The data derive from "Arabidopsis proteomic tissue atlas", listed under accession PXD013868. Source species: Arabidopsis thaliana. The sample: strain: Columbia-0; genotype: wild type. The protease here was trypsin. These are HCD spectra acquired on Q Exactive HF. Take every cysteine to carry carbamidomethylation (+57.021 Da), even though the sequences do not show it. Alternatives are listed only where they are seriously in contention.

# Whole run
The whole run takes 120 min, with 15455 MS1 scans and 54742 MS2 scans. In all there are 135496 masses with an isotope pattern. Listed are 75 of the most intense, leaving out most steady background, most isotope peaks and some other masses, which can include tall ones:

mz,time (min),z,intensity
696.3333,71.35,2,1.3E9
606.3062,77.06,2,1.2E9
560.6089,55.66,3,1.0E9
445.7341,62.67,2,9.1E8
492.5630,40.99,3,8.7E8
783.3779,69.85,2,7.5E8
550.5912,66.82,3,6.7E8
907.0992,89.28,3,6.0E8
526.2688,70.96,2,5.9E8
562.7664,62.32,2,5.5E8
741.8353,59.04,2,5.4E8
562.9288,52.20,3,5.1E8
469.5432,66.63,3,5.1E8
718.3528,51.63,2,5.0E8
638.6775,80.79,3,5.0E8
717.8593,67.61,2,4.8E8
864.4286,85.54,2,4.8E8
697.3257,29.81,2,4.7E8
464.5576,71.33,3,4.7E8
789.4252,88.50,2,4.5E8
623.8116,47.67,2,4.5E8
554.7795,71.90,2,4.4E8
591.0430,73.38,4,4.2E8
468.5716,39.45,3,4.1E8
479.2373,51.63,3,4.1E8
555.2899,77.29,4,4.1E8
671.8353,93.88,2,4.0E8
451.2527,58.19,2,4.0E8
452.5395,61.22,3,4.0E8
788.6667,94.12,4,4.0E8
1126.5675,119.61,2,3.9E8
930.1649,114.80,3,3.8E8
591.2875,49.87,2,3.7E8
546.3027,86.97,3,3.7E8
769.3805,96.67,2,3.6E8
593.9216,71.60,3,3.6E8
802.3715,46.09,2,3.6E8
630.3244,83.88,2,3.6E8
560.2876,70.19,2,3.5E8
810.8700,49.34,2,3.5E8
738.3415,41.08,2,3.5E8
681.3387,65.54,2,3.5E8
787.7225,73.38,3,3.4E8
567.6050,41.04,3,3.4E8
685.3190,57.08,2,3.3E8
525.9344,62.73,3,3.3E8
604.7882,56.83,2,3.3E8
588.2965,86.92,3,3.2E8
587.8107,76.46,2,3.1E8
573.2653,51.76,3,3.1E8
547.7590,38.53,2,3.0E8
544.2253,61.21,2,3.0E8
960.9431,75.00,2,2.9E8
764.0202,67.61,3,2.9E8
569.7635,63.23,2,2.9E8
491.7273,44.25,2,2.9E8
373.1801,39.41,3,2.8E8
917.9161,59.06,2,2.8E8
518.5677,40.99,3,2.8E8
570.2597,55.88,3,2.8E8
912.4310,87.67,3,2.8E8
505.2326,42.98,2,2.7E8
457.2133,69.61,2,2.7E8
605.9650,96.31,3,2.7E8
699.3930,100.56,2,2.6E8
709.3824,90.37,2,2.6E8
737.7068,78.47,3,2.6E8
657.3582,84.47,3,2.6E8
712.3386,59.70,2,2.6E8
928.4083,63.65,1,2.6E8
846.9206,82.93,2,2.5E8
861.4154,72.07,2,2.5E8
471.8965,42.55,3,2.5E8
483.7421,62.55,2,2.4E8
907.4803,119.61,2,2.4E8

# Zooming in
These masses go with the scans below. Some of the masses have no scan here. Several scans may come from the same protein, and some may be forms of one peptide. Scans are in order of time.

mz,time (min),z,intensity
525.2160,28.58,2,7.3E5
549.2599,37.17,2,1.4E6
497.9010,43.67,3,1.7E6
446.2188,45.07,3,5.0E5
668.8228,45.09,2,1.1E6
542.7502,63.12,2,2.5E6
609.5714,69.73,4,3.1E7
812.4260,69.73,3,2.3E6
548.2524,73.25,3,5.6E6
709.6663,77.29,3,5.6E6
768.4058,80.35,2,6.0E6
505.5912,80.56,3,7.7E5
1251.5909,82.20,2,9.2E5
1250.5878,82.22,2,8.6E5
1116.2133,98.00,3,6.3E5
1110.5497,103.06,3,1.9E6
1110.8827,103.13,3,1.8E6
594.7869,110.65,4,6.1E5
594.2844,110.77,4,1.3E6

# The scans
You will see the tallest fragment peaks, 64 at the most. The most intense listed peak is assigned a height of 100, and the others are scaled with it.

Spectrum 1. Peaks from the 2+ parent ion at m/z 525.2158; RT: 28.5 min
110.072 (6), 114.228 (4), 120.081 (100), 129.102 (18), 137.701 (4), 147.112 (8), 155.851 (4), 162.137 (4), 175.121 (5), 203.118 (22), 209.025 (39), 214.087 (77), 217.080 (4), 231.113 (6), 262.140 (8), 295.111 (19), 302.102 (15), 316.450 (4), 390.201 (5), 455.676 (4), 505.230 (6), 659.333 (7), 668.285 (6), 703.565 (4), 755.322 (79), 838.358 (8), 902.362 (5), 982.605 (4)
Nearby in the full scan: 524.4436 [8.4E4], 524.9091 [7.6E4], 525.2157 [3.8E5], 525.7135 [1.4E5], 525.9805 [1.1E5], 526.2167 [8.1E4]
Ions assigned: {"147.112": "y1", "262.140": "y2", "390.201": "y3", "505.230": "y4", "668.285": "y5", "755.322": "y6", "902.362": "y7", "295.111": "b2", "129.102": "y1-H2O", "838.358": "y7-CH4SO", "231.113": "b2-CH4SO", "120.081": "F immonium"}
Leading candidate: FM(ox)SYDQDK
Match confidence: 99%

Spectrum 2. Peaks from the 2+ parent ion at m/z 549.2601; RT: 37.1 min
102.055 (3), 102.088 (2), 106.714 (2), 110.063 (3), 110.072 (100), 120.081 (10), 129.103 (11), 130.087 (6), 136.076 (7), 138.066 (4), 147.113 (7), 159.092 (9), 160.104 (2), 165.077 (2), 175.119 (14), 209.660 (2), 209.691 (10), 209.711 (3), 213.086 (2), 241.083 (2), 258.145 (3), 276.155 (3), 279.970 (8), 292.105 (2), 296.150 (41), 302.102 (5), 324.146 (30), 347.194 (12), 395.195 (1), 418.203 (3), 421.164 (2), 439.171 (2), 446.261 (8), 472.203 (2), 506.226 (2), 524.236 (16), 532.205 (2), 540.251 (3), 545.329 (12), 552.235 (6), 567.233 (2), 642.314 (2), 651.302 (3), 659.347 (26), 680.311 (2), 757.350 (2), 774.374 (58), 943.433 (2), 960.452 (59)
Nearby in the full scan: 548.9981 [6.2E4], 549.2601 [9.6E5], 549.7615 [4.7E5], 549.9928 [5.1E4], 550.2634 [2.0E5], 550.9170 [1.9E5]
Ions assigned: {"175.119": "y1", "418.203": "y3", "659.347": "y5", "774.374": "y6", "960.452": "y7", "324.146": "b2", "439.171": "b3", "567.233": "b4", "680.311": "b5", "642.314": "y5-NH3", "757.350": "y6-NH3", "943.433": "y7-NH3", "421.164": "b3-H2O", "296.150": "a2", "540.251": "precursor-H2O^2+", "102.055": "E immonium", "110.072": "H immonium", "159.092": "W immonium"}
Leading candidate: HWDQLNER
Match confidence: 99%

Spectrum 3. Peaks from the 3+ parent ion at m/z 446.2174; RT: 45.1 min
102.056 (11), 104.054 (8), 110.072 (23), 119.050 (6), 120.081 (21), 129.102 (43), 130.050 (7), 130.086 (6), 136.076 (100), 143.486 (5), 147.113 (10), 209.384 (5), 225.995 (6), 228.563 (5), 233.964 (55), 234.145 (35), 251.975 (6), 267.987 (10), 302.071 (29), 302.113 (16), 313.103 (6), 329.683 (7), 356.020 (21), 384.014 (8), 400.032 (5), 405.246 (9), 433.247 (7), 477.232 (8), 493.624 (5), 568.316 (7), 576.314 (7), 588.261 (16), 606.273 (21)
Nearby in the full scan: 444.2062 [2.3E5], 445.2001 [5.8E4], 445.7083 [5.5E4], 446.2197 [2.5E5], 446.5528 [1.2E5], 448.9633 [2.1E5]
Ions assigned: {"147.113": "y1", "234.145": "y2", "477.232": "y4", "606.273": "y5", "405.246": "b3", "568.316": "b4", "129.102": "y1-H2O", "130.086": "y1-NH3", "588.261": "y5-H2O", "102.056": "E immonium", "136.076": "Y immonium"}
Leading candidate: YKLYYEQDSK
Match confidence: 95%

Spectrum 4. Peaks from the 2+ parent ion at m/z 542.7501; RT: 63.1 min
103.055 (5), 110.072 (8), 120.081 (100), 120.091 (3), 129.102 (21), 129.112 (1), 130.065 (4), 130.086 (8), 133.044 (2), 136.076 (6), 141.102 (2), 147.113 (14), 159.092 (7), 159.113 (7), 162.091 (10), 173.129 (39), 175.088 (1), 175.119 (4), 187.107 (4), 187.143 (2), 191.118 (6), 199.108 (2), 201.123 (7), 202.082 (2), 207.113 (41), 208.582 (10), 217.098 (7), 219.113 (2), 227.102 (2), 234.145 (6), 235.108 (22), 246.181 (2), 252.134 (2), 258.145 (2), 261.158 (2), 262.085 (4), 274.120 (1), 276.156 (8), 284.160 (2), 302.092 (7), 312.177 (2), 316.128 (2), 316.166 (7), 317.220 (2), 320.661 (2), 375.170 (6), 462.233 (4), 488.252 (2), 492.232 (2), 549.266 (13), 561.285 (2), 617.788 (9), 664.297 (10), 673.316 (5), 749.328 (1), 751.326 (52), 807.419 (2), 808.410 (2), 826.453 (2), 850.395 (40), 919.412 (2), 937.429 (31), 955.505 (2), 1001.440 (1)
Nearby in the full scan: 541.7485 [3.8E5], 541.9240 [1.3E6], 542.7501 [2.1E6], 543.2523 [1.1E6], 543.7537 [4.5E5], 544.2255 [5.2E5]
Ions assigned: {"147.113": "y1", "276.156": "y2", "462.233": "y3", "549.266": "y4", "664.297": "y5", "751.326": "y6", "850.395": "y7", "937.429": "y8", "235.108": "b2", "129.102": "y1-H2O", "130.086": "y1-NH3", "258.145": "y2-H2O", "919.412": "y8-H2O", "217.098": "b2-H2O", "316.166": "b3-H2O", "207.113": "a2", "159.113": "int SV-CO", "187.107": "int SV", "274.120": "int SW", "316.128": "int WE", "120.081": "F immonium", "159.092": "W immonium"}
Leading candidate: FSVSDSWEK
Match confidence: 99%

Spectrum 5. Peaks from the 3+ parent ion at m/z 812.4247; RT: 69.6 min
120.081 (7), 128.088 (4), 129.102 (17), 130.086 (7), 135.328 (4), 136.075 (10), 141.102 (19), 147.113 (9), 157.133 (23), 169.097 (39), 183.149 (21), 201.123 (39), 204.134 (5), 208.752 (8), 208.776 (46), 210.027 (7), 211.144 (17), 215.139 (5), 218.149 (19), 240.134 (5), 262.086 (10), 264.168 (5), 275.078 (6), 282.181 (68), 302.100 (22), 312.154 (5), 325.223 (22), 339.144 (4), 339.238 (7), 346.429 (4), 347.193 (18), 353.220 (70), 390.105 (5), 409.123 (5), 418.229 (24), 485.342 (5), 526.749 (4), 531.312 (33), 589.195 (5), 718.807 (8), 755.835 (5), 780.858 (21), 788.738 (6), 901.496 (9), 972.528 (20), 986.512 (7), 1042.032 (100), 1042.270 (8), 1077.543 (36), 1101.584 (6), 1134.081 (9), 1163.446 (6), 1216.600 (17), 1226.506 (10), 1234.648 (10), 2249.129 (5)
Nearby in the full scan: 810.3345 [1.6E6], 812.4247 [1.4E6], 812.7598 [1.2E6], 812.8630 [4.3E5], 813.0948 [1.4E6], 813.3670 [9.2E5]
Ions assigned: {"147.113": "y1", "485.342": "y4", "1101.584": "y10", "1042.032": "y18^2+", "1077.543": "y19^2+", "1134.081": "y20^2+", "169.097": "b2", "282.181": "b3", "353.220": "b4", "129.102": "y1-H2O", "130.086": "y1-NH3", "2249.129": "y20-H2O", "264.168": "b3-H2O", "141.102": "a2", "325.223": "a4", "183.149": "int PL-CO", "201.123": "int VT", "211.144": "int PL", "302.100": "int DDA", "339.238": "int PIK"}
Leading candidate: APLAPEDEELLRDDDAVTPIKK
Match confidence: 90%
Another precursor seems to contribute: GGM(ox)M(ox)DEAQEILAEAK (2+), giving y2 218.149, b3 262.086, y3 347.193, b4 409.123, y4 418.229, y5 531.312, y8 901.496, y11 1216.600

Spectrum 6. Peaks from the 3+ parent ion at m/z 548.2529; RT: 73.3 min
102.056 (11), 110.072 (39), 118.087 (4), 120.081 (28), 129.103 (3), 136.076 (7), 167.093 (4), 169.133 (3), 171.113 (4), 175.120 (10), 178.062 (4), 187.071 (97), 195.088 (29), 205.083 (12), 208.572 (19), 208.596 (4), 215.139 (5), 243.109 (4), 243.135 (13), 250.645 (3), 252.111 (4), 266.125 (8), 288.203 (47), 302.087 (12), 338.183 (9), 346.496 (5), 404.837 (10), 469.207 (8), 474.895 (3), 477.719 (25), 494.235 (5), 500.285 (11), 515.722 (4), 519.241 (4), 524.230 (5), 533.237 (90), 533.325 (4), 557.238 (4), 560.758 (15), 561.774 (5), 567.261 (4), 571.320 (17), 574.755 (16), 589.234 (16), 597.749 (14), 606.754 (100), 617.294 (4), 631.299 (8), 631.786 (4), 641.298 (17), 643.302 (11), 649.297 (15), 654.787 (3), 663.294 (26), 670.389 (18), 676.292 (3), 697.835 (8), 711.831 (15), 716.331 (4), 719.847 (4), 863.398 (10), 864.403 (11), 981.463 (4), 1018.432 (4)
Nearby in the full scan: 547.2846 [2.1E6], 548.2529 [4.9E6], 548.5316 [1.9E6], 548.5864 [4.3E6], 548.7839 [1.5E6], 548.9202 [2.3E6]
Ions assigned: {"205.083": "y2", "195.088": "b2", "252.111": "b3", "676.292": "b6", "469.207": "b8^2+", "533.237": "b9^2+", "606.754": "b10^2+", "663.294": "b11^2+", "719.847": "b12^2+", "187.071": "y2-H2O", "716.331": "y12-NH3^2+", "524.230": "b9-H2O^2+", "597.749": "b10-H2O^2+", "654.787": "b11-NH3^2+", "167.093": "a2", "215.139": "int LE-CO", "243.109": "int NQ", "243.135": "int LE", "102.056": "E immonium", "110.072": "H immonium", "120.081": "F immonium"}
Leading candidate: GHGTWHFNQM(ox)LLEG
Match confidence: 99%
Another precursor seems to contribute: HQIDFLSSHGYHVVAPDLR (4+), giving y1 175.120, b2 266.125, y2 288.203, b4 494.235, y4 500.285, y5 571.320, y6 670.389

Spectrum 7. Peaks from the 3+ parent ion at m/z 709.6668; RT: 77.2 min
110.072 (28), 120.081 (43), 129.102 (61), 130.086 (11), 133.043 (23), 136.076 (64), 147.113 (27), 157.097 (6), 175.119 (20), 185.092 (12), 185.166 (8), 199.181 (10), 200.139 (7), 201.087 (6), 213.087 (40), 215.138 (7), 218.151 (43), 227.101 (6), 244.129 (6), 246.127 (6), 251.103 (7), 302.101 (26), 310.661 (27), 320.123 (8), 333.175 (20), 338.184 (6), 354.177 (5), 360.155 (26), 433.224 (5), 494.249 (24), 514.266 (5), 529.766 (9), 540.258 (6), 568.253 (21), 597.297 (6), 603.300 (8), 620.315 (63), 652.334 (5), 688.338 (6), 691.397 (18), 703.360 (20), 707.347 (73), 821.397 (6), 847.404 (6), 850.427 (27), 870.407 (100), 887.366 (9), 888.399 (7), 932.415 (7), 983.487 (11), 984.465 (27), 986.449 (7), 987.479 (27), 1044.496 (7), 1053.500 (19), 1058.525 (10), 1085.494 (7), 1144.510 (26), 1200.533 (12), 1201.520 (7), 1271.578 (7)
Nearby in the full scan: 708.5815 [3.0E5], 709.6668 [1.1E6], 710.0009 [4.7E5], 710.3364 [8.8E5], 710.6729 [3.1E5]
Ions assigned: {"175.119": "y1", "338.184": "y2", "620.315": "y5", "310.661": "y5^2+", "707.347": "y6", "354.177": "y6^2+", "870.407": "y7", "983.487": "y8", "984.465": "b8", "1144.510": "b9", "157.097": "int SP-CO", "185.092": "int SP", "251.103": "int YS", "120.081": "F immonium", "133.043": "C(cam) immonium", "136.076": "Y immonium"}
Leading candidate: KLDYFSTECIYSPNAYR
Match confidence: 90%

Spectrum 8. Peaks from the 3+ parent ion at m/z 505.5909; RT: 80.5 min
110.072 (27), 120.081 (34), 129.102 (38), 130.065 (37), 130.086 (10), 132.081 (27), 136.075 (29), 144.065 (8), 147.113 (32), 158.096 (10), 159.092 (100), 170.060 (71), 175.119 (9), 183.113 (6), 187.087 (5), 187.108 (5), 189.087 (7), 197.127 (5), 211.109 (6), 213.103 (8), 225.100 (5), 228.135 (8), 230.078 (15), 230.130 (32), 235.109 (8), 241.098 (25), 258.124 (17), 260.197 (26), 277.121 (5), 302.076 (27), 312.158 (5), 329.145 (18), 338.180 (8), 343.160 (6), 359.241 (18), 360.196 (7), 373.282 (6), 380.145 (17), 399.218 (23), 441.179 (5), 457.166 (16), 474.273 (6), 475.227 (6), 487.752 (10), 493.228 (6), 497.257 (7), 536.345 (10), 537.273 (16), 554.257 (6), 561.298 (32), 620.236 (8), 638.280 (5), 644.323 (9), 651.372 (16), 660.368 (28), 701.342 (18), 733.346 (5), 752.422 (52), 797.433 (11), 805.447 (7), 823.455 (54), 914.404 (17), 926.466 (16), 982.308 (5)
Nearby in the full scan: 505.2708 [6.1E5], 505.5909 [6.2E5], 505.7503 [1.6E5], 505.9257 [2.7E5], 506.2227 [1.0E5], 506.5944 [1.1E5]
Ions assigned: {"175.119": "y1", "359.241": "y3", "474.273": "y4", "561.298": "y5", "660.368": "y6", "797.433": "y7", "399.218": "y7^2+", "926.466": "y8", "537.273": "y9^2+", "644.323": "y11^2+", "701.342": "y12^2+", "228.135": "b2", "343.160": "b3", "211.109": "b2-NH3", "329.145": "int NDV", "110.072": "H immonium", "120.081": "F immonium"}
Leading candidate: INDVFEHVSDALR
Match confidence: 99%
Another precursor seems to contribute: WATDYLLK (2+), giving y1 147.113, b2 258.124, y2 260.197, y3 373.282, y4 536.345, y5 651.372, y6 752.422, y7 823.455

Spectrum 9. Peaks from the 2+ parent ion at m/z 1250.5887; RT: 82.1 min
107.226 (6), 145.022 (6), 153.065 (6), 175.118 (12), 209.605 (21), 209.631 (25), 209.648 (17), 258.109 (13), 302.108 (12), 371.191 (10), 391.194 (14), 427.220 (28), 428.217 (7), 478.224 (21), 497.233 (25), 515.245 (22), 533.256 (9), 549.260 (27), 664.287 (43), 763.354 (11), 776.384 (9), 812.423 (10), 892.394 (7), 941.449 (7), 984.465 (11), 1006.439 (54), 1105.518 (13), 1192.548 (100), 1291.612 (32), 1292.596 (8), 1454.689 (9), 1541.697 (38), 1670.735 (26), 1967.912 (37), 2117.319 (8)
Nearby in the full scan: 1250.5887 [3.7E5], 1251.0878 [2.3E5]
Ions assigned: {"175.118": "y1", "391.194": "y3", "478.224": "y4", "549.260": "y5", "664.287": "y6", "763.354": "y7", "892.394": "y8", "1006.439": "y9", "1105.518": "y10", "1192.548": "y11", "1291.612": "y12", "1454.689": "y13", "1541.697": "y14", "1670.735": "y15", "1967.912": "y18", "984.465": "y18^2+", "533.256": "b6", "258.109": "b3-H2O", "371.191": "b4-H2O", "428.217": "b5-H2O", "515.245": "b6-H2O", "812.423": "b9-H2O", "941.449": "b10-H2O", "427.220": "int PSLE"}
Leading candidate: SSTLGSPSLESYVSVNEVDASSER
Match confidence: 99%

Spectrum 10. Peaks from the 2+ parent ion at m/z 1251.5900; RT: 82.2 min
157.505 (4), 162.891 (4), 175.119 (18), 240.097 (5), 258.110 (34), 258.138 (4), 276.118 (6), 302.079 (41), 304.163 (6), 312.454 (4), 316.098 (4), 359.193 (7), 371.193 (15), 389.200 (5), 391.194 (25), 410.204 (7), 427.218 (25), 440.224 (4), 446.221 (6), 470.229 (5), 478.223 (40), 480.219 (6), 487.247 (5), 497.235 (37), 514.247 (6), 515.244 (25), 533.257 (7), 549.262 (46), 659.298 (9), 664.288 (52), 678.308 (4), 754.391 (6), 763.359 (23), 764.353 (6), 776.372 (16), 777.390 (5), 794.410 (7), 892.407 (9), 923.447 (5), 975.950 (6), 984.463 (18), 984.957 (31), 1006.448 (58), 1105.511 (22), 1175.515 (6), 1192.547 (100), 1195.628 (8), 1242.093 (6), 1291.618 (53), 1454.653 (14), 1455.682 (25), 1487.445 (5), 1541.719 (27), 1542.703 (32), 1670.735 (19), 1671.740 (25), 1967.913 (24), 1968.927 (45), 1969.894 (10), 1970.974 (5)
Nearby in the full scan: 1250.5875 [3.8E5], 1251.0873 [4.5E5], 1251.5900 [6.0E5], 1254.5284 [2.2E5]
Ions assigned: {"175.119": "y1", "304.163": "y2", "391.194": "y3", "478.223": "y4", "549.262": "y5", "664.288": "y6", "763.359": "y7", "892.407": "y8", "1006.448": "y9", "1105.511": "y10", "1192.547": "y11", "1291.618": "y12", "1454.653": "y13", "1541.719": "y14", "1670.735": "y15", "1967.913": "y18", "984.463": "y18^2+", "276.118": "b3", "389.200": "b4", "446.221": "b5", "533.257": "b6", "1175.515": "y11-NH3", "975.950": "y18-NH3^2+", "258.110": "b3-H2O", "371.193": "b4-H2O", "515.244": "b6-H2O", "1242.093": "precursor-NH3^2+", "359.193": "int STLG", "427.218": "int PSLE", "514.247": "int PSLES", "984.957": "y18^2+ isotope", "1671.740": "y15 isotope", "1968.927": "y18 isotope"}
Leading candidate: SSTLGSPSLESYVSVNEVDASSER picked at isotope +2
Match confidence: 99%

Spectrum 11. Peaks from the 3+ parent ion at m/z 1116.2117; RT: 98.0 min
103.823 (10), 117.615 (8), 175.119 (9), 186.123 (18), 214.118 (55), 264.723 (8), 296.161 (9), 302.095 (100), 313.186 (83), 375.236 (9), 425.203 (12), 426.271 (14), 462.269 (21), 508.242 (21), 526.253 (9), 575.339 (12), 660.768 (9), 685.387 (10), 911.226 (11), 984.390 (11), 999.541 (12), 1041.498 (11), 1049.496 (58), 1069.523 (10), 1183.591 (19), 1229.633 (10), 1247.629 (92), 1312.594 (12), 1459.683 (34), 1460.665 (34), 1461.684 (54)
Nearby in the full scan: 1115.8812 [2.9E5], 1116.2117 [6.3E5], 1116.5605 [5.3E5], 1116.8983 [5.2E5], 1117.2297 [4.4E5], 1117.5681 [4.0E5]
Ions assigned: {"175.119": "y1", "375.236": "y3", "462.269": "y4", "1069.523": "y9", "1312.594": "y11", "1459.683": "y12", "1049.496": "y18^2+", "685.387": "b6", "999.541": "b9", "1247.629": "b11", "526.253": "y9-H2O^2+", "1229.633": "b11-H2O", "296.161": "int PPT", "425.203": "int PPTE"}
Leading candidate: KLESVQSNITM(ox)PPTETIFENSYEDLSLSR picked at isotope +2
Match confidence: 90%

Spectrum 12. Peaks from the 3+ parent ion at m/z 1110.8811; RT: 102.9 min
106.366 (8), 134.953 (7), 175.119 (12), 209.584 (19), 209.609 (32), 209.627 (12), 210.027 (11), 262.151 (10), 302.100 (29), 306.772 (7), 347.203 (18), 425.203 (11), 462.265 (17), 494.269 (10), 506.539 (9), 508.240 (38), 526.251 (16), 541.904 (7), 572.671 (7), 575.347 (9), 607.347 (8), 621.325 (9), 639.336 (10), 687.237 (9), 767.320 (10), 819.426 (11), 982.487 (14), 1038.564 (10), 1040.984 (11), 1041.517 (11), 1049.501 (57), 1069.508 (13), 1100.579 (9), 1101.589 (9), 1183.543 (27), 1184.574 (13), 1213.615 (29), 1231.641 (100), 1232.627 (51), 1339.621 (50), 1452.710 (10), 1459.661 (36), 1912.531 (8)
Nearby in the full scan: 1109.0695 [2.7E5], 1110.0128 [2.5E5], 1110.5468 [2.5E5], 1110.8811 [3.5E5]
Ions assigned: {"175.119": "y1", "262.151": "y2", "462.265": "y4", "575.347": "y5", "819.426": "y7", "982.487": "y8", "1069.508": "y9", "1183.543": "y10", "1459.661": "y12", "1049.501": "y18^2+", "1100.579": "b10", "1231.641": "b11", "526.251": "y9-H2O^2+", "1040.984": "y18-NH3^2+", "1213.615": "b11-H2O", "425.203": "int PPTE", "639.336": "int PPTETI", "1101.589": "b10 isotope"}
Leading candidate: KLESVQSNITMPPTETIFENSYEDLSLSR picked at isotope +2
Match confidence: 90%

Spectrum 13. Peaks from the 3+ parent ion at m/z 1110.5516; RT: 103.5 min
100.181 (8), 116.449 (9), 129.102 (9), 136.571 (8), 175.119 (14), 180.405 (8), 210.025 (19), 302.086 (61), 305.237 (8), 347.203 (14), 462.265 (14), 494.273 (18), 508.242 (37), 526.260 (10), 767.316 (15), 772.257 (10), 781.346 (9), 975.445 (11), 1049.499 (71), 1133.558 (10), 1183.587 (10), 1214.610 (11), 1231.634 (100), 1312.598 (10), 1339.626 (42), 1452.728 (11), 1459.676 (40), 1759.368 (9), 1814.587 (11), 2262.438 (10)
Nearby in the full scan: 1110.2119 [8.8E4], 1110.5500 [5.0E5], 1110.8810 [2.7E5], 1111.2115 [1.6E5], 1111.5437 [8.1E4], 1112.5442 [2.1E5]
Ions assigned: {"175.119": "y1", "462.265": "y4", "1312.598": "y11", "1459.676": "y12", "1049.499": "y18^2+", "1231.634": "b11", "526.260": "y9-H2O^2+", "1214.610": "b11-NH3"}
Leading candidate: KLESVQSNITMPPTETIFENSYEDLSLSR picked at isotope +1
Match confidence: 60%
Other possibilities: anything else, 40%

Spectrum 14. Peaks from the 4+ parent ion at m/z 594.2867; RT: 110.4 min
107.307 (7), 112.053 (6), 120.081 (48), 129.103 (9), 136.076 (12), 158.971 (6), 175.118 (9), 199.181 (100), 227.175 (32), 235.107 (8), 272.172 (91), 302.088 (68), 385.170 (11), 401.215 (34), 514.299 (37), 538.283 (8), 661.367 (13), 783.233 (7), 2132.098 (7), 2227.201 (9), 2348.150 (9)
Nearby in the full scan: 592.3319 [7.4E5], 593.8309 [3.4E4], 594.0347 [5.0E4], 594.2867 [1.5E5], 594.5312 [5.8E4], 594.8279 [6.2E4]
Ions assigned: {"175.118": "y1", "272.172": "y2", "514.299": "b4", "401.215": "b7^2+"}
Leading candidate: EKQKAESDSEEEEIIDELPR
Match confidence: 60%
Other possibilities: anything else, 40%

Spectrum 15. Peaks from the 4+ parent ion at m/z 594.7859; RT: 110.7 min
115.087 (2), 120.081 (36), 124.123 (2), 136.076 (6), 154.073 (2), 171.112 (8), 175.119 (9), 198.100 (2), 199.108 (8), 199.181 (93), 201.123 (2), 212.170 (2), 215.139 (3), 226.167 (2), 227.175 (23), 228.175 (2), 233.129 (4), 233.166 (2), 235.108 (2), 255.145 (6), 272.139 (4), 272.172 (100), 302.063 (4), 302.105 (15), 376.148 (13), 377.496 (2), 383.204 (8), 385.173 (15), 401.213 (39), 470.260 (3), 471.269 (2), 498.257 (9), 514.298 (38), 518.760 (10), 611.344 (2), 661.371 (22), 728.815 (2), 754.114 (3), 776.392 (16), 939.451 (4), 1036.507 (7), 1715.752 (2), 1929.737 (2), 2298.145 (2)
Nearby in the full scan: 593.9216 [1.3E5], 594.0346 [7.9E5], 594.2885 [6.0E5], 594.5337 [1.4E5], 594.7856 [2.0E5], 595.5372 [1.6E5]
Ions assigned: {"175.119": "y1", "272.172": "y2", "514.298": "b4", "401.213": "b7^2+", "255.145": "y2-NH3"}
Leading candidate: EKQKAESDSEEEEIIDELPR picked at isotope +2
Match confidence: 45%
Other possibilities: EKQKAESDSEEEEIIDLEPR picked at isotope +2, 10%; EKQ(deam)KAESDSEEEEIIDELPR picked at isotope +1, 5%; anything else, 40%

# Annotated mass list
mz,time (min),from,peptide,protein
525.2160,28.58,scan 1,FM(ox)SYDQDK,SPI (or a close relative)
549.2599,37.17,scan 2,HWDQLNER,SPI
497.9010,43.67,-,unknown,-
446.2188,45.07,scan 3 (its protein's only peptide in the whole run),YKLYYEQDSK,ALKBH1A (rests on one peptide)
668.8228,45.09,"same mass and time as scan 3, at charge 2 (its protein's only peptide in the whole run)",YKLYYEQDSK,ALKBH1A (rests on one peptide)
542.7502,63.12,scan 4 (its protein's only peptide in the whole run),FSVSDSWEK,HAT3.1 (rests on one peptide)
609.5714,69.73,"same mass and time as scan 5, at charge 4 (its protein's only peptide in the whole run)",APLAPEDEELLRDDDAVTPIKK,VIP2 (rests on one peptide)
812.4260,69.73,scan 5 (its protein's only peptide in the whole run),APLAPEDEELLRDDDAVTPIKK,VIP2 (rests on one peptide)
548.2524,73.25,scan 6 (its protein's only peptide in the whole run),GHGTWHFNQM(ox)LLEG,FER4 (rests on one peptide)
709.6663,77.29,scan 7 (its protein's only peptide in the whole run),KLDYFSTECIYSPNAYR,NCS6 (rests on one peptide)
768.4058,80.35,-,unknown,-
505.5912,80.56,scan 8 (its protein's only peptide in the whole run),INDVFEHVSDALR,MPK19 (rests on one peptide)
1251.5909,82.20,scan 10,SSTLGSPSLESYVSVNEVDASSER picked at isotope +2,SPI
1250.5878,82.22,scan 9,SSTLGSPSLESYVSVNEVDASSER,SPI
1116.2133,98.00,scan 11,KLESVQSNITM(ox)PPTETIFENSYEDLSLSR picked at isotope +2,SPI
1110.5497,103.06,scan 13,KLESVQSNITMPPTETIFENSYEDLSLSR picked at isotope +1 (uncertain),"SPI, if the peptide is right"
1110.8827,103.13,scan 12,KLESVQSNITMPPTETIFENSYEDLSLSR picked at isotope +2,SPI
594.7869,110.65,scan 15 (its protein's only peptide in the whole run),EKQKAESDSEEEEIIDELPR picked at isotope +2 (only a guess),"Uncharacterized protein (A0A5S9XZC8), if the peptide is right (rests on one peptide)"
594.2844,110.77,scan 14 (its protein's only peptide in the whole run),EKQKAESDSEEEEIIDELPR (uncertain),"Uncharacterized protein (A0A5S9XZC8), if the peptide is right (rests on one peptide)"

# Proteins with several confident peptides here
- Scans 1, 2, 9, 10, 11 and 12: 4 peptides of Protein SPIRRIG (SPI, F4HZB2). These scans cover residues 1494-1522, 2109-2132, 2528-2535 and 3312-3319 of its 3601 residues. 1 of the peptides could also come from a close relative. Scan 13 may belong here too.